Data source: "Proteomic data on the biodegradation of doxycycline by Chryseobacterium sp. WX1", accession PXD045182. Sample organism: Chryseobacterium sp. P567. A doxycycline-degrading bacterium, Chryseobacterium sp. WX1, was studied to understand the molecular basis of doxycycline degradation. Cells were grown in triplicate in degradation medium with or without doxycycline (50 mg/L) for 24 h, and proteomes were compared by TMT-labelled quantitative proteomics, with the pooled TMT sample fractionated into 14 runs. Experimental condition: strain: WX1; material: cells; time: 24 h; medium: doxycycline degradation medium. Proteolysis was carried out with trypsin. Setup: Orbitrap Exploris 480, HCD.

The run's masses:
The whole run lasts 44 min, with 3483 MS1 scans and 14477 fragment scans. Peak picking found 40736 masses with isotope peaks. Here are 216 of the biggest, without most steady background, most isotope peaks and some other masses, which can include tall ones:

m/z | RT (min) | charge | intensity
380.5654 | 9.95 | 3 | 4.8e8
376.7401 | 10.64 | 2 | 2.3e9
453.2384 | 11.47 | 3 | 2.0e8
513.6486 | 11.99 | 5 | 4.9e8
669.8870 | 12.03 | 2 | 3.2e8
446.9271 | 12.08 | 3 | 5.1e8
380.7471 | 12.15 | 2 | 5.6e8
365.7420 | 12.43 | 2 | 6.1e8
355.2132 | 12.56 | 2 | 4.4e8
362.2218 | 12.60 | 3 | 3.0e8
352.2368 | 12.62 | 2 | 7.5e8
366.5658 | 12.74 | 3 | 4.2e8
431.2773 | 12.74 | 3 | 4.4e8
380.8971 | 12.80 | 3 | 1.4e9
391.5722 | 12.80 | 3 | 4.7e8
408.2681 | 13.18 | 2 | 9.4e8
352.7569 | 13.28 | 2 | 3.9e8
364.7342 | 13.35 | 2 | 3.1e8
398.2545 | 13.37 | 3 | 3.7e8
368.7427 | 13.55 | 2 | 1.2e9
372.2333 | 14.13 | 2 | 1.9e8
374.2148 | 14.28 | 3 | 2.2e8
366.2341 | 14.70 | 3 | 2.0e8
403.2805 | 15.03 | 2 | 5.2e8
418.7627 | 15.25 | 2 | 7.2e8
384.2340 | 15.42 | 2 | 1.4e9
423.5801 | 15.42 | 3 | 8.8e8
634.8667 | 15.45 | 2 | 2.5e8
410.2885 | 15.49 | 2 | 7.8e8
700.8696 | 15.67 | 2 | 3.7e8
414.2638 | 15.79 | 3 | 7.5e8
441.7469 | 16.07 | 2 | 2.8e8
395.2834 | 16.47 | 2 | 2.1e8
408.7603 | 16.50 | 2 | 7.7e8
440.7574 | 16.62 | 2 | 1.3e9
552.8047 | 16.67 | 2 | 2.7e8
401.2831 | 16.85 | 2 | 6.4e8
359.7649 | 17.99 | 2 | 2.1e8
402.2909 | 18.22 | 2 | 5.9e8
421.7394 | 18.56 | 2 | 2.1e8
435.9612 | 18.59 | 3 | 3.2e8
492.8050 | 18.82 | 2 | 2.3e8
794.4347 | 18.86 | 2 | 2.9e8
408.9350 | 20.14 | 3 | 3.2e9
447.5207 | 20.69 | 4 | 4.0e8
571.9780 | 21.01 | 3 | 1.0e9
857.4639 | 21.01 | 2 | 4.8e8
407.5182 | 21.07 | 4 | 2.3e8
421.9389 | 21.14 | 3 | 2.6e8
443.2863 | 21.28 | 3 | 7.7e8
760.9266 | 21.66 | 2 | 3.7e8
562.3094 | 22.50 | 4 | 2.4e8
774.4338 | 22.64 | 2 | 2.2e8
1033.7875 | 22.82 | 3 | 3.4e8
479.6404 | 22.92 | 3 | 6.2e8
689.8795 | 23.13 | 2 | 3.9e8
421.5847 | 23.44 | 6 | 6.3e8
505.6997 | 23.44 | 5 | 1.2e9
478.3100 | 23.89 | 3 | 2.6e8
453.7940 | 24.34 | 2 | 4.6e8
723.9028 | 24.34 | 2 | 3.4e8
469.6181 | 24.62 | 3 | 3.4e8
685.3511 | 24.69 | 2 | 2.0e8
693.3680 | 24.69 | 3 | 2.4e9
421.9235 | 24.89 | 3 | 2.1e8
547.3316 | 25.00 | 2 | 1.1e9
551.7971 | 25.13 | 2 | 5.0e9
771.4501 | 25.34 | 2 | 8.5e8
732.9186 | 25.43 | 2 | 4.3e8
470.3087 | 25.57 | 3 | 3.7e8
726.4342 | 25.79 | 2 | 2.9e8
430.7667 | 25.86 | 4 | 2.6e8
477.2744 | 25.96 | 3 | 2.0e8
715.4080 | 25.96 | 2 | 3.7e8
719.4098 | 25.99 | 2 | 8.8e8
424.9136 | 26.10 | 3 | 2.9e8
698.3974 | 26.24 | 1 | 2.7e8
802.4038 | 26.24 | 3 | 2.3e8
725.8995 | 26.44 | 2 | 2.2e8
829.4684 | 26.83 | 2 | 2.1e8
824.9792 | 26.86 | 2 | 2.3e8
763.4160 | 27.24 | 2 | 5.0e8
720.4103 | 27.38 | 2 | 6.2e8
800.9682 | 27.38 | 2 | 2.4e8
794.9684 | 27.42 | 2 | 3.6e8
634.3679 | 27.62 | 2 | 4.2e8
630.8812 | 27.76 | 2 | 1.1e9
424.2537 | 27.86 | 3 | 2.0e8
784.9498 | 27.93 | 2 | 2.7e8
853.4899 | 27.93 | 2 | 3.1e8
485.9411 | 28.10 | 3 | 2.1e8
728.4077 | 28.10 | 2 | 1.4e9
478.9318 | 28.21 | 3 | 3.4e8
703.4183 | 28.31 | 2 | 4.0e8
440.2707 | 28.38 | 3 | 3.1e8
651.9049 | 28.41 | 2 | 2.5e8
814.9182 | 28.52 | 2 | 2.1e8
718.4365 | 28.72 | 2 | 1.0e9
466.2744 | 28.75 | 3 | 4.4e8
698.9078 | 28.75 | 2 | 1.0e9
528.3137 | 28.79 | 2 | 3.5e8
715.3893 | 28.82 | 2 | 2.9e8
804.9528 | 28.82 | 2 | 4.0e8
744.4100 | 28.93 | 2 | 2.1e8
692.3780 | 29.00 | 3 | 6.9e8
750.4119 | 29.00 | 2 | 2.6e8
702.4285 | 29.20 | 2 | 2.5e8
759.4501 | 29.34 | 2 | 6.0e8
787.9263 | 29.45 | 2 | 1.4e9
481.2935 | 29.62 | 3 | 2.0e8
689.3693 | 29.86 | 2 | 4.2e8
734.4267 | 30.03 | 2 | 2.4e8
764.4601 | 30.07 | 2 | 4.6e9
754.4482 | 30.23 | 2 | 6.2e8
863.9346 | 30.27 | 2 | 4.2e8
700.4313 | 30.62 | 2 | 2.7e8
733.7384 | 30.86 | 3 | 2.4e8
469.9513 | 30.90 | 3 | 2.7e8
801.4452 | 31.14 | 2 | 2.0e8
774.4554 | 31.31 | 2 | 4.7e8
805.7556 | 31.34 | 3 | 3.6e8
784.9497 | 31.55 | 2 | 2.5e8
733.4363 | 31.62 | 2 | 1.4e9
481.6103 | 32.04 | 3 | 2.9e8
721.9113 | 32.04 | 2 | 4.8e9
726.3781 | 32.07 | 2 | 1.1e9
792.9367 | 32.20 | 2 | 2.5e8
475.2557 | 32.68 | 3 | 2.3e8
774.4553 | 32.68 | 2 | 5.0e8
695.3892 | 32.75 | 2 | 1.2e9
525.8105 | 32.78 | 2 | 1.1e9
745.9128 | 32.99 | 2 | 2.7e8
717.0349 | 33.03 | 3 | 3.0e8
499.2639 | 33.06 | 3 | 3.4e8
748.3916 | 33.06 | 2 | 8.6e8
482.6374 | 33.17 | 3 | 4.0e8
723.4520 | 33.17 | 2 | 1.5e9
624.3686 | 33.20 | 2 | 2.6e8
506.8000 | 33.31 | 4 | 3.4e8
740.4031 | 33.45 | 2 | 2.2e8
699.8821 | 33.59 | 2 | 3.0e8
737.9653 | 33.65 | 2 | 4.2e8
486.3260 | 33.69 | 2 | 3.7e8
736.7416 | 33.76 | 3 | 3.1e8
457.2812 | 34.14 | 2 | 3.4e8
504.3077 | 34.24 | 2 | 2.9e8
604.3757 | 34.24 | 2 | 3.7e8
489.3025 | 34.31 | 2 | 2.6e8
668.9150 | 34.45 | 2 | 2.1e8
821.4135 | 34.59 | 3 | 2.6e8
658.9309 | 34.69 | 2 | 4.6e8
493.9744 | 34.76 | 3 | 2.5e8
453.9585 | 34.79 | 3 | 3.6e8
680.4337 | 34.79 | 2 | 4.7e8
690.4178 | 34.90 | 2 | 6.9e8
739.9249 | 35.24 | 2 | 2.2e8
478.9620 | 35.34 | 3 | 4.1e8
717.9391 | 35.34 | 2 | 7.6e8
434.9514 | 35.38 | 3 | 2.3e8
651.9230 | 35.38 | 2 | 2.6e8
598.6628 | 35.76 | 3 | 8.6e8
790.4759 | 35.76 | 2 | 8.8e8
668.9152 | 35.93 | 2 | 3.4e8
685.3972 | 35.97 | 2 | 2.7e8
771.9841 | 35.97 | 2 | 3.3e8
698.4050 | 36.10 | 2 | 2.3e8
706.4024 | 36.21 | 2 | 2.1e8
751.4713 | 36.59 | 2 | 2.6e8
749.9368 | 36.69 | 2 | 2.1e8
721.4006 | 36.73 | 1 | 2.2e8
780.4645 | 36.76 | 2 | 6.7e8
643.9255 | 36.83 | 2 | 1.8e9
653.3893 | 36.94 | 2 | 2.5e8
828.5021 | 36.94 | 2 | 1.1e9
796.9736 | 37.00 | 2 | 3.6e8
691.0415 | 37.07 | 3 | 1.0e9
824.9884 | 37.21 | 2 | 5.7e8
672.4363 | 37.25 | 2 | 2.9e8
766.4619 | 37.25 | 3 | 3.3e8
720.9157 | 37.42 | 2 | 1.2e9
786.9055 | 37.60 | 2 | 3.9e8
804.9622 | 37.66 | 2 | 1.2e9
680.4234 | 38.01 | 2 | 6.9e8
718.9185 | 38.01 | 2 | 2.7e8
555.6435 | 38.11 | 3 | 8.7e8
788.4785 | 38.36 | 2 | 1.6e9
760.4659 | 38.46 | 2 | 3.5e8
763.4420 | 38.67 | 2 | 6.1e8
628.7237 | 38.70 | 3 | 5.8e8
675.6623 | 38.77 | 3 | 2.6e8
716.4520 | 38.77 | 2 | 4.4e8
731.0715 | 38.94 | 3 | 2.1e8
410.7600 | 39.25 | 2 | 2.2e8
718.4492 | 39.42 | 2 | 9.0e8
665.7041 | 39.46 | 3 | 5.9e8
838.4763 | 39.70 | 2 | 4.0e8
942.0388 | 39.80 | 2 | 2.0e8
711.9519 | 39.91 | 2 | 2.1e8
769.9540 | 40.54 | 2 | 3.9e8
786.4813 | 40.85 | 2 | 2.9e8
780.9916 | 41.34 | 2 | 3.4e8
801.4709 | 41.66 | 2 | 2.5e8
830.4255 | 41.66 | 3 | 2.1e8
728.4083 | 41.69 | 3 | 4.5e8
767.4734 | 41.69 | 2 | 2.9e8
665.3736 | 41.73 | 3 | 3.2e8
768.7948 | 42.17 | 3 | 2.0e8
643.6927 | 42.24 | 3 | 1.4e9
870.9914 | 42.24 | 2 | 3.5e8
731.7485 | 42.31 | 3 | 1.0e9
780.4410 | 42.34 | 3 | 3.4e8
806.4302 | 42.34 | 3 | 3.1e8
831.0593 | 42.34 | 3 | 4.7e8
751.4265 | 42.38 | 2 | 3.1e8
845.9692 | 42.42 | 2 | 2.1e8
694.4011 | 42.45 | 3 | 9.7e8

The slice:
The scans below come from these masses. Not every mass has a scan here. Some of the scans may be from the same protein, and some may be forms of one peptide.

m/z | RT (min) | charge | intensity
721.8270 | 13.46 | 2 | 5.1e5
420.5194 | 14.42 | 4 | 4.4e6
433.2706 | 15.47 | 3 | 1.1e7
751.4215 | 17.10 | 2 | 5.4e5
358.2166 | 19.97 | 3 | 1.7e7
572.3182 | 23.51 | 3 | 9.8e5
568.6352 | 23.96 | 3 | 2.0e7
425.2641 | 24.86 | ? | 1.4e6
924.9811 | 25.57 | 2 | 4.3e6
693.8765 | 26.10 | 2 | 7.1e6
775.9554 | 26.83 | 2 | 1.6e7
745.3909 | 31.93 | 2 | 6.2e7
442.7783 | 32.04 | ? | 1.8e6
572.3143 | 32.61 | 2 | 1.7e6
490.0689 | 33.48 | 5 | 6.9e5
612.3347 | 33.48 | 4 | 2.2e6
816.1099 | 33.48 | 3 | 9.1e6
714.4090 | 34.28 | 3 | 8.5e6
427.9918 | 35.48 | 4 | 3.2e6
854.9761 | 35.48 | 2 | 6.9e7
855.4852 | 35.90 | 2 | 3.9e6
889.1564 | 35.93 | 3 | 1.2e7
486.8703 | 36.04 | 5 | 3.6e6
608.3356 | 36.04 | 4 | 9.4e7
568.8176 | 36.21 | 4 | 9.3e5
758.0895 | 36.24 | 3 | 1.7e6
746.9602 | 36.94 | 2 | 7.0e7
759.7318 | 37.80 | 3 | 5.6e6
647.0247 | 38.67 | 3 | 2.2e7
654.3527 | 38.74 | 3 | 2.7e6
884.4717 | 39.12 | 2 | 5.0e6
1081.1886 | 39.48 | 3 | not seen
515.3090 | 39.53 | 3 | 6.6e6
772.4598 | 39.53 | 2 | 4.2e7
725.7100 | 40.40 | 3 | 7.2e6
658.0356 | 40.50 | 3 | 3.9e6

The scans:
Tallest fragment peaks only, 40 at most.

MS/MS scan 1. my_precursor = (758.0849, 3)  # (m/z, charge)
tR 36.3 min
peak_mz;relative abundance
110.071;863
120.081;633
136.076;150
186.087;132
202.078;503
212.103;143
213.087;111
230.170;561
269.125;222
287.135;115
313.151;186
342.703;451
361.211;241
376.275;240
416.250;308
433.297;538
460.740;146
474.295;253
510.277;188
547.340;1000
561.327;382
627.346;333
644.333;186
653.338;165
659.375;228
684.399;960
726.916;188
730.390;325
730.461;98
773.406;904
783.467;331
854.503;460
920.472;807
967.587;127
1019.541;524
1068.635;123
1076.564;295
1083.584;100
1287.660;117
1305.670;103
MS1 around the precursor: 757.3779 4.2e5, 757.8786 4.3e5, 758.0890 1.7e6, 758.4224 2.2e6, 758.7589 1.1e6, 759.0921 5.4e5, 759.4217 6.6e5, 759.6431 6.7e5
Sequence: [+229.1629]-MISPDFVGQTIAVHNGK[+229.1629] (90%)
Protein: Small ribosomal subunit protein uS19 (rpsS, A0A0N0IVC5, Chryseobacterium indologenes)
Assignments: y1 (376.275) | y2 (433.297) | y3 (547.340) | y4 (684.399) | y4(2+) (342.703) | y5 (783.467) | y6 (854.503) | y7 (967.587) | y8 (1068.635) | b1 (361.211) | b2 (474.295) | b3 (561.327) | b5 (773.406) | b6 (920.472) | b7 (1019.541) | b8 (1076.564) | b10 (1305.670) | b10-H2O (1287.660) | GQ internal (186.087) | PD internal (213.087) | GQT-H2O internal (269.125) | GQT internal (287.135) | imm. H (110.071) | imm. F (120.081) | tag ion (230.170)

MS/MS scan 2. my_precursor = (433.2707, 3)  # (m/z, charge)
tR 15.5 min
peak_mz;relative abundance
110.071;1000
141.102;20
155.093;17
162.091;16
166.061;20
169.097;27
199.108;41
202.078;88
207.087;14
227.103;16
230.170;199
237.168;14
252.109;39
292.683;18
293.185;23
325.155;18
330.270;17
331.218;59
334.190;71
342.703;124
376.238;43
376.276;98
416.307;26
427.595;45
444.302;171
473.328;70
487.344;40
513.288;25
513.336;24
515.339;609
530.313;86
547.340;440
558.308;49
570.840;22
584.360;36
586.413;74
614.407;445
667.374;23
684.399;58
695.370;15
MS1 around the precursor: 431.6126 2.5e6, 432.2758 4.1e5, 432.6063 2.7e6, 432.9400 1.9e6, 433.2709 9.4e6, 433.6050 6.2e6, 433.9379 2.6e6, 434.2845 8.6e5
Against scan 1, this peptide measures about 974.44 Da lighter. The peaks in common include scan 1's y1, y3, y4 and y4(2+). Shifted by that mass: scan 1's b10 to 331.218 (b1 here).
Sequence: [+229.1629]-TIAVHNGK[+229.1629] (99%)
Protein: Small ribosomal subunit protein uS19 (rpsS, A0A0N0IVC5, Chryseobacterium indologenes)
Assignments: y1 (376.276) | y3 (547.340) | y4 (684.399) | y4(2+) (342.703) | b1 (331.218) | b2 (444.302) | b3 (515.339) | b4 (614.407) | b5(2+) (376.238) | y3-NH3 (530.313) | y4-NH3 (667.374) | y4-NH3(2+) (334.190) | a2 (416.307) | a3 (487.344) | a4 (586.413) | p-NH3(3+) (427.595) | HN internal (252.109) | imm. H (110.071) | tag ion (230.170)

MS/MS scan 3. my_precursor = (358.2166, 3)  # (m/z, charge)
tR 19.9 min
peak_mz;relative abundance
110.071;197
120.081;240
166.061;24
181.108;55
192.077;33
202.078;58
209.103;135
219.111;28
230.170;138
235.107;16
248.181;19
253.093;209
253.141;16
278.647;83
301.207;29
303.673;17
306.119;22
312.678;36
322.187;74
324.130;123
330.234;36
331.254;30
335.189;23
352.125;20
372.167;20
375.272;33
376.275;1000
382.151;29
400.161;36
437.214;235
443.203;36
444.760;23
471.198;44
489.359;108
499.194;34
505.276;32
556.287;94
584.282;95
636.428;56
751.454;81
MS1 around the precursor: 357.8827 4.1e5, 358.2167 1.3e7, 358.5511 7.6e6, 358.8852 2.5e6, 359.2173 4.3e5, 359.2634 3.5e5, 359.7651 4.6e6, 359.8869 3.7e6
Sequence: LAHDFIK[+229.1629] (99%)
Protein: Methionine aminopeptidase (map, A0A1Z3VZG4, Chryseobacterium indologenes)
Assignments: y1 (376.275) | y2 (489.359) | y3 (636.428) | y4 (751.454) | y5(2+) (444.760) | b3 (322.187) | b4 (437.214) | b4(2+) (219.111) | b5 (584.282) | a5 (556.287) | AH-CO internal (181.108) | AH internal (209.103) | HD internal (253.093) | AHD internal (324.130) | HDF internal (400.161) | AHDF internal (471.198) | imm. H (110.071) | imm. F (120.081) | tag ion (230.170)

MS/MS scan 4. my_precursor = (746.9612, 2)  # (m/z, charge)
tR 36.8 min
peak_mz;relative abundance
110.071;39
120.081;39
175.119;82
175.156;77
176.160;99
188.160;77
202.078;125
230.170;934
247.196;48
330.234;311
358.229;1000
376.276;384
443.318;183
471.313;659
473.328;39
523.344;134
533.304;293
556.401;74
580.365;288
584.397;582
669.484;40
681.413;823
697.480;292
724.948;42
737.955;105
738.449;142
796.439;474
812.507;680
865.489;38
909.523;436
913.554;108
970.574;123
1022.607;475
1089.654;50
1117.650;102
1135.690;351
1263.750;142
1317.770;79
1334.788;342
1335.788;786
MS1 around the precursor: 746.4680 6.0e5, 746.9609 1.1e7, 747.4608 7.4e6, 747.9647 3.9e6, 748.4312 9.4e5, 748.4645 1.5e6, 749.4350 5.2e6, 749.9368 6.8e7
Sequence: [+229.1629]-QILLDTGFK[+229.1629] (99%)
Protein: Demethylmenaquinone methyltransferase (menG, A0A0N0IXK3, Chryseobacterium indologenes)
Assignments: y1 (376.276) | y2 (523.344) | y3 (580.365) | y4 (681.413) | y5 (796.439) | y6 (909.523) | y7 (1022.607) | y8 (1135.690) | b1 (358.229) | b2 (471.313) | b3 (584.397) | b4 (697.480) | b5 (812.507) | b6 (913.554) | b7 (970.574) | b8 (1117.650) | a1 (330.234) | a2 (443.318) | a3 (556.401) | a4 (669.484) | a8 (1089.654) | p-H2O(2+) (737.955) | p-NH3(2+) (738.449) | imm. F (120.081) | tag ion (230.170)

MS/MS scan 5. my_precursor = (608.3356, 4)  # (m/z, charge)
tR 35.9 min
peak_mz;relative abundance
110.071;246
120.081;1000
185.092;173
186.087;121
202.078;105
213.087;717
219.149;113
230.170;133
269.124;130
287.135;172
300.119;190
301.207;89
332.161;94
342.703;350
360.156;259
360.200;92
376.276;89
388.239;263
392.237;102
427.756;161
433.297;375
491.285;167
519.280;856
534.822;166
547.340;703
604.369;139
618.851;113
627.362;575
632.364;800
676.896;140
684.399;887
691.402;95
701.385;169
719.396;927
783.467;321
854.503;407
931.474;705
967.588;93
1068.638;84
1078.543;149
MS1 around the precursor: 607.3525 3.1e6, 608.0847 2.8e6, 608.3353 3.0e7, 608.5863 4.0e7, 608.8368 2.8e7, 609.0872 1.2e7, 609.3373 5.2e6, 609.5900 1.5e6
Compared with scan 1, the neutral mass is about 158.08 Da heavier. The peaks in common include scan 1's y2, y3, y4, y4(2+), y5, y6, y7 and y8. Shifted by that mass: scan 1's b1 to 519.280 (b3 here), b2 to 632.364 (b4 here), b3 to 719.396 (b5 here), b5 to 931.474 (b7 here), b6 to 1078.543 (b8 here).
Sequence: [+229.1629]-ASMISPDFVGQTIAVHNGK[+229.1629] (99%)
Protein: Small ribosomal subunit protein uS19 (rpsS, A0A0N0IVC5, Chryseobacterium indologenes)
Assignments: y1 (376.276) | y2 (433.297) | y3 (547.340) | y4 (684.399) | y4(2+) (342.703) | y5 (783.467) | y5(2+) (392.237) | y6 (854.503) | y6(2+) (427.756) | y7 (967.588) | y8 (1068.638) | y8(2+) (534.822) | y10(2+) (627.362) | y11(2+) (676.896) | b1 (301.207) | b2 (388.239) | b3 (519.280) | b4 (632.364) | b5 (719.396) | b7 (931.474) | b8 (1078.543) | y10-NH3(2+) (618.851) | b5-H2O (701.385) | a3 (491.285) | a4 (604.369) | a5 (691.402) | SP internal (185.092) | GQ internal (186.087) | PD internal (213.087) | GQT-H2O internal (269.124) | GQT internal (287.135) | SPD internal (300.119) | PDF internal (360.156) | imm. H (110.071) | imm. F (120.081) | tag ion (230.170)

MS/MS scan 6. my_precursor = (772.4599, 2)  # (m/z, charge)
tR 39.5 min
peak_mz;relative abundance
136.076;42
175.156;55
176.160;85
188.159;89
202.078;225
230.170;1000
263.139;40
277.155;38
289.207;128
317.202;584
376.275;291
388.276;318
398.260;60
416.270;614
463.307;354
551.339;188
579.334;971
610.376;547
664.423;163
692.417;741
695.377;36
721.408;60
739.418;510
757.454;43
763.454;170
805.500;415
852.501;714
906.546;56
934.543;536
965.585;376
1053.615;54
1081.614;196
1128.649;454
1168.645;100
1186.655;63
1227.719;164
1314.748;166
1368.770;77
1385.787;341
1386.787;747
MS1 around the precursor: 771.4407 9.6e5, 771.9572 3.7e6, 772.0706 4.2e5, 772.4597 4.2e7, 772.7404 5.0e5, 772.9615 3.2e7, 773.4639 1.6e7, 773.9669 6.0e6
Sequence: [+229.1629]-SVYILEFSK[+229.1629] (99%)
Protein: Demethylmenaquinone methyltransferase (menG, A0A0N0IXK3, Chryseobacterium indologenes)
Assignments: y1 (376.275) | y2 (463.307) | y3 (610.376) | y4 (739.418) | y5 (852.501) | y6 (965.585) | y7 (1128.649) | y8 (1227.719) | b1 (317.202) | b2 (416.270) | b3 (579.334) | b4 (692.417) | b5 (805.500) | b6 (934.543) | b7 (1081.614) | b8 (1168.645) | y4-H2O (721.408) | b2-H2O (398.260) | a1 (289.207) | a2 (388.276) | a3 (551.339) | a4 (664.423) | a6 (906.546) | a7 (1053.615) | p-H2O(2+) (763.454) | VY internal (263.139) | YI internal (277.155) | imm. Y (136.076) | tag ion (230.170)

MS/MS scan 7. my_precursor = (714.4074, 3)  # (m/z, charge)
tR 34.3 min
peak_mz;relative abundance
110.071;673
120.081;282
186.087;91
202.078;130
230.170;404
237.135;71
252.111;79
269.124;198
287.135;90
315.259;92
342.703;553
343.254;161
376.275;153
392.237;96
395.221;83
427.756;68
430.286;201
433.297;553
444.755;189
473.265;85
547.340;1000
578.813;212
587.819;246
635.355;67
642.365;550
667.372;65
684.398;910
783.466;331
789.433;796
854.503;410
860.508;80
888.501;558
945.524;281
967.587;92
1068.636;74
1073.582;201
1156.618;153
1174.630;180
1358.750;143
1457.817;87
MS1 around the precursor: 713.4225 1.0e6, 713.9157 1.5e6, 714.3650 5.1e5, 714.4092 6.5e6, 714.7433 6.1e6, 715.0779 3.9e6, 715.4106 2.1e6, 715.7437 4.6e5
Against scan 1, this peptide measures about 131.03 Da lighter. Recurring here: that scan's y2, y3, y4, y4(2+), y5, y6, y7 and y8. Shifted by that mass: that scan's b2 to 343.254 (b1 here), b3 to 430.286 (b2 here), b5 to 642.365 (b4 here), b6 to 789.433 (b5 here), b7 to 888.501 (b6 here).
Sequence: [+229.1629]-ISPDFVGQTIAVHNGK[+229.1629] (99%)
Protein: Small ribosomal subunit protein uS19 (rpsS, A0A0N0IVC5, Chryseobacterium indologenes)
Assignments: y1 (376.275) | y2 (433.297) | y3 (547.340) | y4 (684.398) | y4(2+) (342.703) | y5 (783.466) | y5(2+) (392.237) | y6 (854.503) | y6(2+) (427.756) | y7 (967.587) | y8 (1068.636) | b1 (343.254) | b2 (430.286) | b4 (642.365) | b5 (789.433) | b6 (888.501) | b7 (945.524) | b8 (1073.582) | b9 (1174.630) | b11 (1358.750) | b12 (1457.817) | y4-NH3 (667.372) | b9-H2O (1156.618) | a1 (315.259) | a6 (860.508) | GQ internal (186.087) | VH internal (237.135) | HN internal (252.111) | GQT-H2O internal (269.124) | GQT internal (287.135) | imm. H (110.071) | imm. F (120.081) | tag ion (230.170)

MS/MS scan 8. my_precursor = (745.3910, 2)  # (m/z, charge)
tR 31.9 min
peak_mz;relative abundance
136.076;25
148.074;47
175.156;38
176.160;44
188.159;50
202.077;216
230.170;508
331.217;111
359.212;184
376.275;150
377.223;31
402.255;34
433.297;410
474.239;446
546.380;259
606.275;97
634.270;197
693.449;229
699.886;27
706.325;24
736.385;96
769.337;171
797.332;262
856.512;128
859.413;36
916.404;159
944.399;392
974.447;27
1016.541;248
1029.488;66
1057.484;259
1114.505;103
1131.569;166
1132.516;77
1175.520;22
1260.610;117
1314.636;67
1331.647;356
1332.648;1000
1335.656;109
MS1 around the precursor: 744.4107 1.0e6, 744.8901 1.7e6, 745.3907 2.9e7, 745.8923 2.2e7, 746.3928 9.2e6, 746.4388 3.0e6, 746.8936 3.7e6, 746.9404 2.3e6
Sequence: [+229.1629]-EDC[+57.0215]YFLGK[+229.1629] (99%)
Protein: Ribosome maturation factor RimM (rimM, A0A411DJT9, Chryseobacterium indologenes)
Assignments: y1 (376.275) | y2 (433.297) | y3 (546.380) | y4 (693.449) | y5 (856.512) | y6 (1016.541) | y7 (1131.569) | b1 (359.212) | b2 (474.239) | b3 (634.270) | b4 (797.332) | b5 (944.399) | b6 (1057.484) | b7 (1114.505) | a1 (331.217) | a3 (606.275) | a4 (769.337) | a5 (916.404) | a6 (1029.488) | p-H2O(2+) (736.385) | imm. Y (136.076) | tag ion (230.170)

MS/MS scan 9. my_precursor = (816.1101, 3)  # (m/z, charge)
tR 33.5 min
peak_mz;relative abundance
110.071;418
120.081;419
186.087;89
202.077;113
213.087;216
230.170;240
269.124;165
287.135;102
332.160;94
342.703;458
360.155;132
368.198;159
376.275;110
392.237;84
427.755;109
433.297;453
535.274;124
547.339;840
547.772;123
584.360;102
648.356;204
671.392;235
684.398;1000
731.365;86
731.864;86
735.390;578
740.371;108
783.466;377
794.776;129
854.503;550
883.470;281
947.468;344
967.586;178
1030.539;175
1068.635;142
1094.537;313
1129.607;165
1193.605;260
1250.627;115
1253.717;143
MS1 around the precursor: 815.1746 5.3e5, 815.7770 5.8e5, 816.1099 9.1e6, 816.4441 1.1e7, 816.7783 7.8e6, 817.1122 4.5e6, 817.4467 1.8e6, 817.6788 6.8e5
Against scan 5, the neutral mass is about 16.00 Da heavier. Recurring here: that scan's y4, y4(2+), y5, y5(2+), y6, y6(2+), y7 and y8. Moved by the same mass: that scan's b3 to 535.274, b4 to 648.356, b5 to 735.390, b7 to 947.468, b8 to 1094.537.
Sequence: [+229.1629]-ASM[+15.9949]ISPDFVGQTIAVHNGK[+229.1629] (99%)
Protein: Small ribosomal subunit protein uS19 (rpsS, A0A0N0IVC5, Chryseobacterium indologenes)
Assignments: y1 (376.275) | y2 (433.297) | y3 (547.339) | y4 (684.398) | y4(2+) (342.703) | y5 (783.466) | y5(2+) (392.237) | y6 (854.503) | y6(2+) (427.755) | y7 (967.586) | y8 (1068.635) | y10 (1253.717) | b3 (535.274) | b4 (648.356) | b5 (735.390) | b7 (947.468) | b8 (1094.537) | b9 (1193.605) | b10 (1250.627) | b4-CH4SO (584.360) | b5-CH4SO (671.392) | b7-CH4SO (883.470) | b8-CH4SO (1030.539) | b9-CH4SO (1129.607) | p-CH4SO(3+) (794.776) | GQ internal (186.087) | PD internal (213.087) | GQT-H2O internal (269.124) | GQT internal (287.135) | PDF internal (360.155) | imm. H (110.071) | imm. F (120.081) | tag ion (230.170)

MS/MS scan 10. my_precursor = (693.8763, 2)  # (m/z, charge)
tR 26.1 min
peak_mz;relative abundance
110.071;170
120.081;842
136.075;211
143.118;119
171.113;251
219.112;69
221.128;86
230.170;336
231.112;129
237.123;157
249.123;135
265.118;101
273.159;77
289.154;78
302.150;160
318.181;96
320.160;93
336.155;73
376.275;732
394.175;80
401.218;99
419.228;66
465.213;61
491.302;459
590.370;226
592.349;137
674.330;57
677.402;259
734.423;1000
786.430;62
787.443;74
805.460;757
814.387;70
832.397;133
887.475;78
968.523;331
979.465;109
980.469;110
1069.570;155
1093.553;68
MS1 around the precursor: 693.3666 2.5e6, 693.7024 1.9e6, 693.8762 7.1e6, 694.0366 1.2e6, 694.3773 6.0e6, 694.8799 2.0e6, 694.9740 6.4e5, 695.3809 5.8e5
Sequence: VAFTYAGSVDK[+229.1629] (99%)
Protein: 3-oxoacyl-[acyl-carrier-protein] reductase (fabG, A0A1Z3W666, Chryseobacterium indologenes)
Assignments: y1 (376.275) | y2 (491.302) | y3 (590.370) | y4 (677.402) | y5 (734.423) | y6 (805.460) | y7 (968.523) | y8 (1069.570) | b2 (171.113) | b3 (318.181) | b4 (419.228) | y6-H2O (787.443) | b4-H2O (401.218) | a2 (143.118) | AF internal (219.112) | FT-CO internal (221.128) | FT-H2O internal (231.112) | TY-CO internal (237.123) | FT internal (249.123) | TY internal (265.118) | AFT-H2O internal (302.150) | AFT internal (320.160) | TYA internal (336.155) | imm. F (120.081) | imm. Y (136.075) | tag ion (230.170)

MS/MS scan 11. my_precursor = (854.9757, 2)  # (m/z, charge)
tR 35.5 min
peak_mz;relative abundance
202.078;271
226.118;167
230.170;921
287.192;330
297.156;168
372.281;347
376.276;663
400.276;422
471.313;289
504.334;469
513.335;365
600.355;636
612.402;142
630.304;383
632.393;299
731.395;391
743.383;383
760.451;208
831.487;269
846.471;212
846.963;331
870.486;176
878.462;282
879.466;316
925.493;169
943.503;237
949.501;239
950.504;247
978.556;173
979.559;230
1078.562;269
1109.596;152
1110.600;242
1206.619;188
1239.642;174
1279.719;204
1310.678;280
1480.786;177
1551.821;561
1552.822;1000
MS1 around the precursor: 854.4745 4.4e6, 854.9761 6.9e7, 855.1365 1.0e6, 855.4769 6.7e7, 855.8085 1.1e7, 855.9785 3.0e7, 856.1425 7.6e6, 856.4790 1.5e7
Sequence: [+229.1629]-GIAEMFAQQGAK[+229.1629] (99%)
Protein: 3-oxoacyl-[acyl-carrier-protein] reductase (fabG, A0A1Z3W666, Chryseobacterium indologenes)
Assignments: y1 (376.276) | y3 (504.334) | y4 (632.393) | y5 (760.451) | y6 (831.487) | y7 (978.556) | y8 (1109.596) | b1 (287.192) | b2 (400.276) | b3 (471.313) | b4 (600.355) | b5 (731.395) | b6 (878.462) | b7 (949.501) | a2 (372.281) | p-NH3(2+) (846.471) | tag ion (230.170) | b6+i (879.466) | b7+i (950.504)

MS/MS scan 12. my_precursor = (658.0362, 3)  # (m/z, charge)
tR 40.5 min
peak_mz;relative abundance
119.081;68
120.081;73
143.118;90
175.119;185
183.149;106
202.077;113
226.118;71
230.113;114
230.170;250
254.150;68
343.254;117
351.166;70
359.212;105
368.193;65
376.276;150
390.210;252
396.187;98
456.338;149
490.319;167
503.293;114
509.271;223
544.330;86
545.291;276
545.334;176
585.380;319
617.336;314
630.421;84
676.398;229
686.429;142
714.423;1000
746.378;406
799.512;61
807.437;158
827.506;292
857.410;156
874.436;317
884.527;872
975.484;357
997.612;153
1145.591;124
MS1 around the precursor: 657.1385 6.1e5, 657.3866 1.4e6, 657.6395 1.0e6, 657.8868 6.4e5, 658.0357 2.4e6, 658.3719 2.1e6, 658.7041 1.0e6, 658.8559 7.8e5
Sequence: [+229.1629]-LLEEIGLTQENLSQR (99%)
Protein: ParB/RepB/Spo0J family partition protein (EG352_20925, A0A5R9PPI8, Chryseobacterium indologenes)
Assignments: y1 (175.119) | y3 (390.210) | y4 (503.293) | y5 (617.336) | y6 (746.378) | y7 (874.436) | y8 (975.484) | y10 (1145.591) | b1 (343.254) | b2 (456.338) | b3 (585.380) | b4 (714.423) | b5 (827.506) | b6 (884.527) | b7 (997.612) | y7-NH3 (857.410) | a4 (686.429) | a5 (799.512) | TQ internal (230.113) | tag ion (230.170)

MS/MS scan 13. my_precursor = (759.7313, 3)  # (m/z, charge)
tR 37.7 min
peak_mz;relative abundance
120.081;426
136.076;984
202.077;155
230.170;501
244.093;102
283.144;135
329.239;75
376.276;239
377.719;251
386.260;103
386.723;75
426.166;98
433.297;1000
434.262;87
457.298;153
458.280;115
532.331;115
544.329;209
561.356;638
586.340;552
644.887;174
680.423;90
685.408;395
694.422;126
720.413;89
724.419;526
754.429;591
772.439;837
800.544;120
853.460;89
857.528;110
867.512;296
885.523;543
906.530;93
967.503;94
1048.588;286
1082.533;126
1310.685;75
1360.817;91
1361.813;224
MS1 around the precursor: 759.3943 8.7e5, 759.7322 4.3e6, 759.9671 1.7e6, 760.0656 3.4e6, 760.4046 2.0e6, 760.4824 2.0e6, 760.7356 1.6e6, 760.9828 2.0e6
Sequence: [+229.1629]-GVAEVSIYFDNEYQGK[+229.1629] (99%)
Protein: N-acetyltransferase (EG352_04130, A0A3G5Z3E6, Chryseobacterium indologenes)
Assignments: y1 (376.276) | y2 (433.297) | y3 (561.356) | y4 (724.419) | y5 (853.460) | y6 (967.503) | y7 (1082.533) | b2 (386.260) | b3 (457.298) | b4 (586.340) | b5 (685.408) | b6 (772.439) | b7 (885.523) | b8 (1048.588) | b10 (1310.685) | y3-NH3 (544.329) | b6-H2O (754.429) | b7-H2O (867.512) | a7 (857.528) | NE internal (244.093) | YFD internal (426.166) | imm. F (120.081) | imm. Y (136.076) | tag ion (230.170)

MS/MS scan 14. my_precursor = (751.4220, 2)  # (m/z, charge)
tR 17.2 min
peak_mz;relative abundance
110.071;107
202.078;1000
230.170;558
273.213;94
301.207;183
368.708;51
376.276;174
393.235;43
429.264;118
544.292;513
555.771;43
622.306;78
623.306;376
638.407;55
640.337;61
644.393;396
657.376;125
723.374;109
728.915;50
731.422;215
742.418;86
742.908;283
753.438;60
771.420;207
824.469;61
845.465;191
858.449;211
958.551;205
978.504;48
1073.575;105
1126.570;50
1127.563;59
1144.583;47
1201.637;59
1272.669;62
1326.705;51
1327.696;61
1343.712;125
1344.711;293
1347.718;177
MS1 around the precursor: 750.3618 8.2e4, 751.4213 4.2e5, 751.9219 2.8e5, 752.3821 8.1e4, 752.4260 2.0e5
Sequence: [+229.1629]-AQDINSPGNK[+229.1629] (99%)
Protein: DUF255 domain-containing protein (EU348_04125, A0A411DJ40, Chryseobacterium indologenes)
Assignments: y1 (376.276) | y4 (644.393) | y5 (731.422) | y6 (845.465) | y7 (958.551) | y8 (1073.575) | y9 (1201.637) | b1 (301.207) | b2 (429.264) | b3 (544.292) | b4 (657.376) | b5 (771.420) | b6 (858.449) | b9 (1126.570) | a1 (273.213) | p-H2O(2+) (742.418) | p-NH3(2+) (742.908) | tag ion (230.170)

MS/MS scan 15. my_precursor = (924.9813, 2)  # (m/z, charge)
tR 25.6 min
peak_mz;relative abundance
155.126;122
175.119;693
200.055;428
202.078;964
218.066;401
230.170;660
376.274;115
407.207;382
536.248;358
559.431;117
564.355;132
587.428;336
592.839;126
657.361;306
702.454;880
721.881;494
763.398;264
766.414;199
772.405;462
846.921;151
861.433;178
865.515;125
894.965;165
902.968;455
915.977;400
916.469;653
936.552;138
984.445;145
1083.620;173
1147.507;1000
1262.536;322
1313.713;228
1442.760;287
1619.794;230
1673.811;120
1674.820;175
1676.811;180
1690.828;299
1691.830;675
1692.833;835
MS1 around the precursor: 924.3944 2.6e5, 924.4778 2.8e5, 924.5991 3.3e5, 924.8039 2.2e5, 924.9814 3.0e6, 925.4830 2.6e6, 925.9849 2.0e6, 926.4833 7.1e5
Sequence: [+229.1629]-K[+229.1629]DYAFTEETMR (99%)
Protein: Acyl-CoA dehydrogenase (EU348_21935, A0A411DTL8, Chryseobacterium indologenes)
Assignments: y1 (175.119) | y3 (407.207) | y4 (536.248) | y8 (984.445) | y9 (1147.507) | y10 (1262.536) | b1 (587.428) | b2 (702.454) | b3 (865.515) | b4 (936.552) | b5 (1083.620) | b6(2+) (592.839) | b7 (1313.713) | b7(2+) (657.361) | b8 (1442.760) | b8(2+) (721.881) | b9(2+) (772.405) | b9-H2O(2+) (763.398) | a1 (559.431) | p-H2O(2+) (915.977) | p-NH3(2+) (916.469) | tag ion (230.170)

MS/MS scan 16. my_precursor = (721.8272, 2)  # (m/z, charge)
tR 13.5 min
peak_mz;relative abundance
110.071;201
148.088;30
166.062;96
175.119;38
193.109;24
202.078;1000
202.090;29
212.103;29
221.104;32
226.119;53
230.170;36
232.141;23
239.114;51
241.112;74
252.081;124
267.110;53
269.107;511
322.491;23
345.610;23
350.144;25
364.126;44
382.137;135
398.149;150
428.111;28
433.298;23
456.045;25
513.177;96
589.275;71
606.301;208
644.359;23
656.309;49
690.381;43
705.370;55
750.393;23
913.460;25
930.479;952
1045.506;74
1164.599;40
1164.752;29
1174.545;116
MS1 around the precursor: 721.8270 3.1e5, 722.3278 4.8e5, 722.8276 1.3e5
Sequence: MHEDPQVPNYGR (99%)
Protein: Methionine aminopeptidase (map, A0A1Z3VZG4, Chryseobacterium indologenes)
Assignments: y1 (175.119) | y2 (232.141) | y5 (606.301) | y6 (705.370) | y8 (930.479) | y9 (1045.506) | y10 (1174.545) | y11(2+) (656.309) | b2 (269.107) | b3 (398.149) | b4 (513.177) | y5-NH3 (589.275) | y8-NH3 (913.460) | a2 (241.112) | PN internal (212.103) | PQ internal (226.119) | HE-CO internal (239.114) | HE internal (267.110) | HED-H2O internal (364.126) | HED internal (382.137) | imm. H (110.071)

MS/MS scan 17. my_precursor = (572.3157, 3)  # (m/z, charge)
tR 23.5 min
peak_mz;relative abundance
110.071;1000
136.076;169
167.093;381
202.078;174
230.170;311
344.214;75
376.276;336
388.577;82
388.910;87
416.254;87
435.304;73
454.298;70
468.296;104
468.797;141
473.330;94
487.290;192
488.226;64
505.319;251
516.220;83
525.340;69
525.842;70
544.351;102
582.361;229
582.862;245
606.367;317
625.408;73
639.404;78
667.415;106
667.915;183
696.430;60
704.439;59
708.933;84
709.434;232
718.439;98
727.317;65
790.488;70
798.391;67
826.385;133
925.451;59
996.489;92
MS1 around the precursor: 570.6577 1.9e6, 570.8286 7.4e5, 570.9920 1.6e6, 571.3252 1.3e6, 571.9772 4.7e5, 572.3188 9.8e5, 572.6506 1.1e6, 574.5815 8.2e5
Sequence: YTNHPNVVALTEK[+229.1629] (99%)
Protein: Acyl-CoA dehydrogenase (EU348_21935, A0A411DTL8, Chryseobacterium indologenes)
Assignments: y1 (376.276) | y2 (505.319) | y3 (606.367) | y5 (790.488) | b4 (516.220) | b6 (727.317) | b7 (826.385) | b8 (925.451) | b9 (996.489) | a4 (488.226) | a7 (798.391) | imm. H (110.071) | imm. Y (136.076) | tag ion (230.170)

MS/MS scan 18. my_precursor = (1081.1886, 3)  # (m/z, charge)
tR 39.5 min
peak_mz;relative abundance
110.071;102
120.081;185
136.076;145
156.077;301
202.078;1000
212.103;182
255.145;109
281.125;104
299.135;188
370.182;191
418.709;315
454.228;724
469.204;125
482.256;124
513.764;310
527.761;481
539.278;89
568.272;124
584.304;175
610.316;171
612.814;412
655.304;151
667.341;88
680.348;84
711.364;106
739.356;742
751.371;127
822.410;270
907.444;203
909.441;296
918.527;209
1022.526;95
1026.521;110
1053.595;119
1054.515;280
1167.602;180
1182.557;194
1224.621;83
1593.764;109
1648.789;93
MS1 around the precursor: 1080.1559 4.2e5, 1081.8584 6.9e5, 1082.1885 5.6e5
Sequence: [+229.1629]-DHGAEPAFLGYGGFPNSLC[+57.0215]ISPNEQVVH (99%)
Protein: Methionine aminopeptidase (map, A0A1Z3VZG4, Chryseobacterium indologenes)
Assignments: y1 (156.077) | y2 (255.145) | y7 (822.410) | y8 (909.441) | y9 (1022.526) | y10 (1182.557) | y14 (1593.764) | b2 (482.256) | b3 (539.278) | b4 (610.316) | b5 (739.356) | b5(2+) (370.182) | b6(2+) (418.709) | b7 (907.444) | b7(2+) (454.228) | b8 (1054.515) | b8(2+) (527.761) | b9 (1167.602) | b9(2+) (584.304) | b10 (1224.621) | b10(2+) (612.814) | b13(2+) (751.371) | b14 (1648.789) | a5 (711.364) | a8 (1026.521) | PN internal (212.103) | PNS-H2O internal (281.125) | PNS internal (299.135) | PNEQ internal (469.204) | PNEQV internal (568.272) | PNEQVV internal (667.341) | imm. H (110.071) | imm. F (120.081) | imm. Y (136.076)

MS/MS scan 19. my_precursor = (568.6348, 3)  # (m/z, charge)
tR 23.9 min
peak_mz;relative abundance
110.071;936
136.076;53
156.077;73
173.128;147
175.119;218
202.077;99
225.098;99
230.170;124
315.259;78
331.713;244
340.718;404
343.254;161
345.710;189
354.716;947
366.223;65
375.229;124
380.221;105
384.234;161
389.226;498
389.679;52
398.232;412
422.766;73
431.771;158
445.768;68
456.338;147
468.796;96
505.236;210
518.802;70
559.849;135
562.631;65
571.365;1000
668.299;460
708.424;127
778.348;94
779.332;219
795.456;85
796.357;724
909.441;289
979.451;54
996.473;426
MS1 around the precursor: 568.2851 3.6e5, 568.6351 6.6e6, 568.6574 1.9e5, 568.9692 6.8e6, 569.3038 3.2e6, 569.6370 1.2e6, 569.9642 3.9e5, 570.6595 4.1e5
Sequence: [+229.1629]-ILN[+0.9840]HSIQYSNER (99%)
Protein: Acyl-CoA dehydrogenase (EU348_21935, A0A411DTL8, Chryseobacterium indologenes)
Assignments: y1 (175.119) | y4 (505.236) | y5 (668.299) | y6 (796.357) | y7 (909.441) | y8 (996.473) | b1 (343.254) | b2 (456.338) | b3 (571.365) | b4 (708.424) | b4(2+) (354.716) | b5 (795.456) | b5(2+) (398.232) | b7(2+) (518.802) | y6-H2O (778.348) | y6-NH3 (779.332) | y6-H2O(2+) (389.679) | y8-NH3 (979.451) | b4-H2O(2+) (345.710) | b5-H2O(2+) (389.226) | b6-H2O(2+) (445.768) | a1 (315.259) | p-H2O(3+) (562.631) | HS internal (225.098) | imm. H (110.071) | imm. Y (136.076) | tag ion (230.170)

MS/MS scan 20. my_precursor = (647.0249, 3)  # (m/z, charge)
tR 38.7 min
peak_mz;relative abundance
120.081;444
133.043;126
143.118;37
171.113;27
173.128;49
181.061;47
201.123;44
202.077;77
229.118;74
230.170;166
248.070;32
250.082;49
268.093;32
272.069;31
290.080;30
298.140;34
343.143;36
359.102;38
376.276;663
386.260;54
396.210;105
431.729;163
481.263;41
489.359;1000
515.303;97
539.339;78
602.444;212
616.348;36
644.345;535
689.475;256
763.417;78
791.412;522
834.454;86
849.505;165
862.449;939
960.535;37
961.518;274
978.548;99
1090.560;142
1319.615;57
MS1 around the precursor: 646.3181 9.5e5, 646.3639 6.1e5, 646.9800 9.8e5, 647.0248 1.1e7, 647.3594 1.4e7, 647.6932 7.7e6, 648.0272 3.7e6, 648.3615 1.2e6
Sequence: [+229.1629]-GVEEFAVEC[+57.0215]SILK[+229.1629] (99%)
Protein: Acyl-CoA dehydrogenase (EU348_21935, A0A411DTL8, Chryseobacterium indologenes)
Assignments: y1 (376.276) | y2 (489.359) | y3 (602.444) | y4 (689.475) | y5 (849.505) | y6 (978.548) | b2 (386.260) | b3 (515.303) | b4 (644.345) | b5 (791.412) | b6 (862.449) | b7 (961.518) | b8 (1090.560) | y6-H2O (960.535) | y6-NH3(2+) (481.263) | b10-H2O (1319.615) | a4 (616.348) | a5 (763.417) | a6 (834.454) | AV-CO internal (143.118) | AV internal (171.113) | SI-CO internal (173.128) | SI internal (201.123) | VE internal (229.118) | C[+57.0215]S internal (248.070) | EC[+57.0215]-H2O internal (272.069) | EC[+57.0215] internal (290.080) | imm. F (120.081) | imm. C(cam) (133.043) | tag ion (230.170)

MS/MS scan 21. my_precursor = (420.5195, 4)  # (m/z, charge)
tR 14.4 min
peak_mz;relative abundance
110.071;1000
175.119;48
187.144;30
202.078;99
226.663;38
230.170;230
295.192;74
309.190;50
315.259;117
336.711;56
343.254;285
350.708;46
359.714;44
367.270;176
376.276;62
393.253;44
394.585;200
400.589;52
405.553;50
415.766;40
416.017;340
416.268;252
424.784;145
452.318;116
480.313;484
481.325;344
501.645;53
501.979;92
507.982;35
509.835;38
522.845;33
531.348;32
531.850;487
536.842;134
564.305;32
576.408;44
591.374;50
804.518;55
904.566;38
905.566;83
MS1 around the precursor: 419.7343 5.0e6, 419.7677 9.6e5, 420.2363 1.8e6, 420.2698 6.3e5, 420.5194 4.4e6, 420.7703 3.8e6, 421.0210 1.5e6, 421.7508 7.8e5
Sequence: [+229.1629]-IHHTLDK[+229.1629]K[+229.1629] (99%)
Protein: Small ribosomal subunit protein uS19 (rpsS, A0A0N0IVC5, Chryseobacterium indologenes)
Assignments: y1 (376.276) | y2(2+) (367.270) | y3(2+) (424.784) | y4(2+) (481.325) | y5(2+) (531.850) | y6(3+) (400.589) | b1 (343.254) | b2 (480.313) | b3(2+) (309.190) | b4(2+) (359.714) | y5-H2O(2+) (522.845) | y6-H2O(2+) (591.374) | b4-H2O(2+) (350.708) | a1 (315.259) | a2 (452.318) | p-H2O(4+) (416.017) | imm. H (110.071) | tag ion (230.170) | p-H2O(4+)+i (416.268)

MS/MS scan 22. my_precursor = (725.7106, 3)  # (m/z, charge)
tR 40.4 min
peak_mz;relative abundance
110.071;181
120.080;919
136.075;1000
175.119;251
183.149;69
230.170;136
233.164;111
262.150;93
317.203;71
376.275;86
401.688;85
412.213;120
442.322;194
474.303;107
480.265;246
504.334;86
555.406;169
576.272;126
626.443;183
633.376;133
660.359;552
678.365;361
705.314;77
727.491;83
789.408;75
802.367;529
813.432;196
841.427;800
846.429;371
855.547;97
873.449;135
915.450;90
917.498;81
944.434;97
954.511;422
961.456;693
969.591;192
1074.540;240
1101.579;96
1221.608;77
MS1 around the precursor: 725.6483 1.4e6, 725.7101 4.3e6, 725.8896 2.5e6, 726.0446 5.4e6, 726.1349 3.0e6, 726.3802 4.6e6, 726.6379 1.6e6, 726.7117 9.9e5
Sequence: [+229.1629]-SYPTYLFLN[+0.9840]GEGELVSR (99%)
Protein: DUF255 domain-containing protein (EU348_04125, A0A411DJ40, Chryseobacterium indologenes)
Assignments: y1 (175.119) | y2 (262.150) | y4 (474.303) | y7 (789.408) | y8 (846.429) | y9 (961.456) | y10 (1074.540) | y11 (1221.608) | b1 (317.203) | b2 (480.265) | b4 (678.365) | b5 (841.427) | b6 (954.511) | b7 (1101.579) | y9-NH3 (944.434) | a5 (813.432) | imm. F (120.080) | imm. Y (136.075) | tag ion (230.170)

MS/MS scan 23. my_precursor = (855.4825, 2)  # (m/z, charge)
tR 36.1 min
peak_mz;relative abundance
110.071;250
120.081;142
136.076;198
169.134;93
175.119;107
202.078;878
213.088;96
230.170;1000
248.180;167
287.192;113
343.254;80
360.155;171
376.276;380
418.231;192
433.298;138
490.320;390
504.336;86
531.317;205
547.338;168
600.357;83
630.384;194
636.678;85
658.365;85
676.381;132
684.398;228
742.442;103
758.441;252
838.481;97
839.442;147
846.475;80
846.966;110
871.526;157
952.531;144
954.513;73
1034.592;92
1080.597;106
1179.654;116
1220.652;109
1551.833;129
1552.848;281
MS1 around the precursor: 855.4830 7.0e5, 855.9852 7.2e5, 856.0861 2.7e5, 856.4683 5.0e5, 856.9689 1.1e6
Sequence: [+229.1629]-GIAEMFAQQGAK[+229.1629] picked at isotope +1 (40%)
Protein: 3-oxoacyl-[acyl-carrier-protein] reductase (fabG, A0A1Z3W666, Chryseobacterium indologenes), if the peptide is right
Assignments: y1 (376.276) | y3 (504.336) | b1 (287.192) | b4 (600.357) | y9-H2O (1220.652) | p-NH3(2+) (846.475) | imm. F (120.081) | tag ion (230.170)

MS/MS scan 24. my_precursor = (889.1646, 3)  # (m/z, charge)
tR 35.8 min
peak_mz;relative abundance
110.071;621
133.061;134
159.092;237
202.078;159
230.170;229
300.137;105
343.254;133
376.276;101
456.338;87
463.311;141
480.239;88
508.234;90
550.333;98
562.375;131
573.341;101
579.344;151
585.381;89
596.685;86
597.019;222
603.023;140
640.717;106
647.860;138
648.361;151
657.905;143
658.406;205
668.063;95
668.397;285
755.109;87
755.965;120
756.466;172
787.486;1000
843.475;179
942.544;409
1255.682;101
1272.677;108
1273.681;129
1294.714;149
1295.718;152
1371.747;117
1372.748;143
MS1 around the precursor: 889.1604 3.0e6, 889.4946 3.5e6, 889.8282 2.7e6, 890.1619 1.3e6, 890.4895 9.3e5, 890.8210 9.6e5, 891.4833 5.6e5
Sequence: [+229.1629]-IIEGGSGVWGSVPMAAHPQVSK[+229.1629] (90%)
Protein: C-type cytochrome (EU348_09025, A0A411DLS1, Chryseobacterium indologenes)
Assignments: y1 (376.276) | y2 (463.311) | y3 (562.375) | y5 (787.486) | y10 (1294.714) | y10(2+) (647.860) | b1 (343.254) | b2 (456.338) | b3 (585.381) | b7 (843.475) | b8 (942.544) | b11 (1272.677) | b12 (1371.747) | PMA internal (300.137) | PMAAH internal (508.234) | imm. H (110.071) | imm. W (159.092) | tag ion (230.170) | y10(2+)+i (648.361) | b11+i (1273.681) | y10+i (1295.718) | b12+i (1372.748)

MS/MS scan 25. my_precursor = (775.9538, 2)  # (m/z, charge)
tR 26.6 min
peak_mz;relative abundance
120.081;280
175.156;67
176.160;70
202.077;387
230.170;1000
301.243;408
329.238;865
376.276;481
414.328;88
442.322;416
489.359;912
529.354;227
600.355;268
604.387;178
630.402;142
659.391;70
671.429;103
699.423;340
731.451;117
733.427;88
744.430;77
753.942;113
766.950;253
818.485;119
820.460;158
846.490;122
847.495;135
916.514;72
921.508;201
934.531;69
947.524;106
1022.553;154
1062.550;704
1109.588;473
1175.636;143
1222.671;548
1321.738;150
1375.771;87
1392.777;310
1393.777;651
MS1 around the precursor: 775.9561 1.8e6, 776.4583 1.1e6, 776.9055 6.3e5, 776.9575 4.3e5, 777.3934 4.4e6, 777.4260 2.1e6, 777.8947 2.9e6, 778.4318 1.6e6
Sequence: [+229.1629]-VISTTSEDIK[+229.1629] (99%)
Protein: Type VI secretion system transmembrane protein TssO (EU348_11670, A0A411DN75, Chryseobacterium indologenes)
Assignments: y1 (376.276) | y2 (489.359) | y3 (604.387) | y4 (733.427) | y5 (820.460) | y6 (921.508) | y7 (1022.553) | y8 (1109.588) | y9 (1222.671) | b1 (329.238) | b2 (442.322) | b3 (529.354) | b4 (630.402) | b5 (731.451) | b6 (818.485) | b7 (947.524) | b8 (1062.550) | b9 (1175.636) | a1 (301.243) | a2 (414.328) | p-H2O(2+) (766.950) | tag ion (230.170)

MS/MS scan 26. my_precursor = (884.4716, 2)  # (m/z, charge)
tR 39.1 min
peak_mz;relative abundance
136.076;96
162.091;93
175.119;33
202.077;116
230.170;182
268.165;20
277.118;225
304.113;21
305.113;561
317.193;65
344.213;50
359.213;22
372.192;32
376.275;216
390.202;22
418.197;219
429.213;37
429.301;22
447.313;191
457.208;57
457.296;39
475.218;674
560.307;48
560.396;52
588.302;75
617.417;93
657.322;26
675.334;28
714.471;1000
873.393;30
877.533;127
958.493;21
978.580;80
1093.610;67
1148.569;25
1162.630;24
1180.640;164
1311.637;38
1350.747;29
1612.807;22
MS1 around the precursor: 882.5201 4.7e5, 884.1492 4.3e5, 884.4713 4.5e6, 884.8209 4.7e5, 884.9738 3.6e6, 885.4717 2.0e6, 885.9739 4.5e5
Sequence: [+229.1629]-NIYGQMSSLIDAAR (90%)
Protein: histidine kinase (EU348_05615, A0A411DK02, Chryseobacterium indologenes)
Assignments: y1 (175.119) | y3 (317.193) | y11 (1148.569) | y12 (1311.637) | b1 (344.213) | b2 (457.296) | a2 (429.301) | imm. Y (136.076) | tag ion (230.170)

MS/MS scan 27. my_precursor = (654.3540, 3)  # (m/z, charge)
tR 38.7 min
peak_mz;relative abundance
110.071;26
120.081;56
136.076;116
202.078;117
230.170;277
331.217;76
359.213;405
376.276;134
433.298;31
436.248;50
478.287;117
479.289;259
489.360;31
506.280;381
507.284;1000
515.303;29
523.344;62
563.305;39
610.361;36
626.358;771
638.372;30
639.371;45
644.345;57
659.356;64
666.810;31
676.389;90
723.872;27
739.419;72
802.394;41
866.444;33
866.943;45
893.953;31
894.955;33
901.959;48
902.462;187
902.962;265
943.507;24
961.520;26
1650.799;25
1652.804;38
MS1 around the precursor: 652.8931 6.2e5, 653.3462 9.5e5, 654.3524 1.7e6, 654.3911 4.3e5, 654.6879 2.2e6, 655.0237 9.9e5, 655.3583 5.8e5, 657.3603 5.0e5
Sequence: [+229.1629]-GVEEFAVEC[+57.0215]SILK[+229.1629] and a sodium ion in place of a proton (+21.982 Da), position not fixed by the fragments (40%)
Protein: Acyl-CoA dehydrogenase (EU348_21935, A0A411DTL8, Chryseobacterium indologenes), if the peptide is right
Assignments: y1 (376.276) | y2 (489.360) | y9(2+) (659.356) | y10(2+) (723.872) | b3 (515.303) | b4 (644.345) | b7 (961.520) | b7-H2O (943.507) | imm. F (120.081) | tag ion (230.170)

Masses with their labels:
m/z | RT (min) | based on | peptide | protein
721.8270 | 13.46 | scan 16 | MHEDPQVPNYGR | map
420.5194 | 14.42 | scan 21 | [+229.1629]-IHHTLDK[+229.1629]K[+229.1629] | rpsS
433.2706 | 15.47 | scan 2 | [+229.1629]-TIAVHNGK[+229.1629] | rpsS
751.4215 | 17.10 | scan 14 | [+229.1629]-AQDINSPGNK[+229.1629] | DUF255 domain-containing protein (A0A411DJ40)
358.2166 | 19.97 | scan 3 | LAHDFIK[+229.1629] | map
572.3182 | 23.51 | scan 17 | YTNHPNVVALTEK[+229.1629] | Acyl-CoA dehydrogenase (A0A411DTL8)
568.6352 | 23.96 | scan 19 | [+229.1629]-ILN[+0.9840]HSIQYSNER | Acyl-CoA dehydrogenase (A0A411DTL8)
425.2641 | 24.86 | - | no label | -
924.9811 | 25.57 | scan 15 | [+229.1629]-K[+229.1629]DYAFTEETMR | Acyl-CoA dehydrogenase (A0A411DTL8)
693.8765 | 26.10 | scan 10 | VAFTYAGSVDK[+229.1629] | fabG
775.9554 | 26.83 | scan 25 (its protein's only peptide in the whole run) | [+229.1629]-VISTTSEDIK[+229.1629] | Type VI secretion system transmembrane protein TssO (A0A411DN75) (rests on one peptide)
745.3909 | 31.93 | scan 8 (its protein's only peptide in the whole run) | [+229.1629]-EDC[+57.0215]YFLGK[+229.1629] | rimM (rests on one peptide)
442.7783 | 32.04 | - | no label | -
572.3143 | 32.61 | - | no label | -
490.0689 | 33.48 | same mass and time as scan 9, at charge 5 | [+229.1629]-ASM[+15.9949]ISPDFVGQTIAVHNGK[+229.1629] | rpsS
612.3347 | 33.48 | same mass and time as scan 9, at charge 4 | [+229.1629]-ASM[+15.9949]ISPDFVGQTIAVHNGK[+229.1629] | rpsS
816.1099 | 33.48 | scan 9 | [+229.1629]-ASM[+15.9949]ISPDFVGQTIAVHNGK[+229.1629] | rpsS
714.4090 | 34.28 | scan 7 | [+229.1629]-ISPDFVGQTIAVHNGK[+229.1629] | rpsS
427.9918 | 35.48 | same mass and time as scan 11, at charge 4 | [+229.1629]-GIAEMFAQQGAK[+229.1629] | fabG
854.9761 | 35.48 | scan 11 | [+229.1629]-GIAEMFAQQGAK[+229.1629] | fabG
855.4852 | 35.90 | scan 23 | [+229.1629]-GIAEMFAQQGAK[+229.1629] picked at isotope +1 (only a guess) | fabG, if the peptide is right
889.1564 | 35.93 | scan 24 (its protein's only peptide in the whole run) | [+229.1629]-IIEGGSGVWGSVPMAAHPQVSK[+229.1629] | C-type cytochrome (A0A411DLS1) (rests on one peptide)
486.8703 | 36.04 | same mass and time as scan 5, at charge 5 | [+229.1629]-ASMISPDFVGQTIAVHNGK[+229.1629] | rpsS
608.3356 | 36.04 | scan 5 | [+229.1629]-ASMISPDFVGQTIAVHNGK[+229.1629] | rpsS
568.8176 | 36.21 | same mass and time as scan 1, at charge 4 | [+229.1629]-MISPDFVGQTIAVHNGK[+229.1629] | rpsS
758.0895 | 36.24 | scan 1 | [+229.1629]-MISPDFVGQTIAVHNGK[+229.1629] | rpsS
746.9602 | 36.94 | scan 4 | [+229.1629]-QILLDTGFK[+229.1629] | menG
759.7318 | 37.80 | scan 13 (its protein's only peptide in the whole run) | [+229.1629]-GVAEVSIYFDNEYQGK[+229.1629] | N-acetyltransferase (A0A3G5Z3E6) (rests on one peptide)
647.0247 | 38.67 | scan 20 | [+229.1629]-GVEEFAVEC[+57.0215]SILK[+229.1629] | Acyl-CoA dehydrogenase (A0A411DTL8)
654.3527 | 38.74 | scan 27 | [+229.1629]-GVEEFAVEC[+57.0215]SILK[+229.1629] with a sodium ion in place of a proton (+21.982 Da) (unlocalised) (only a guess) | Acyl-CoA dehydrogenase (A0A411DTL8), if the peptide is right
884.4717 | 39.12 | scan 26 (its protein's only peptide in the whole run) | [+229.1629]-NIYGQMSSLIDAAR | histidine kinase (A0A411DK02) (rests on one peptide)
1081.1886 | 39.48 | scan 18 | [+229.1629]-DHGAEPAFLGYGGFPNSLC[+57.0215]ISPNEQVVH | map
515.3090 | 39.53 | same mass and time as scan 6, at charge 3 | [+229.1629]-SVYILEFSK[+229.1629] | menG
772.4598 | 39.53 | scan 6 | [+229.1629]-SVYILEFSK[+229.1629] | menG
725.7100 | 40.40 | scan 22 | [+229.1629]-SYPTYLFLN[+0.9840]GEGELVSR | DUF255 domain-containing protein (A0A411DJ40)
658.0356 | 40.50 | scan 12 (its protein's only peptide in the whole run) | [+229.1629]-LLEEIGLTQENLSQR | ParB/RepB/Spo0J family partition protein (A0A5R9PPI8) (rests on one peptide)

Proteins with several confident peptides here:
- Scans 1, 2, 5, 7, 9 and 21: 5 peptides of Small ribosomal subunit protein uS19 (rpsS, A0A0N0IVC5, Chryseobacterium indologenes). These scans cover residues 11-18 and 37-55 of its 92 residues.
- Scans 3, 16 and 18: 3 peptides of Methionine aminopeptidase (map, A0A1Z3VZG4, Chryseobacterium indologenes). These scans cover residues 43-77 and 174-185 of its 269 residues.
- Scans 4 and 6: 2 peptides of Demethylmenaquinone methyltransferase (menG, A0A0N0IXK3, Chryseobacterium indologenes). These scans cover residues 159-167 and 216-224 of its 243 residues.
- Scans 10 and 11: 2 peptides of 3-oxoacyl-[acyl-carrier-protein] reductase (fabG, A0A1Z3W666, Chryseobacterium indologenes). These scans cover residues 21-43 of its 247 residues. Scan 23 may belong here too.
- Scans 14 and 22: 2 peptides of DUF255 domain-containing protein (EU348_04125, A0A411DJ40, Chryseobacterium indologenes). These scans cover residues 99-115 and 129-138 of its 391 residues.
- Scans 15, 17, 19 and 20: 4 peptides of Acyl-CoA dehydrogenase (EU348_21935, A0A411DTL8, Chryseobacterium indologenes). These scans cover residues 54-64, 281-292, 351-363 and 568-580 of its 591 residues. Scan 27 may belong here too.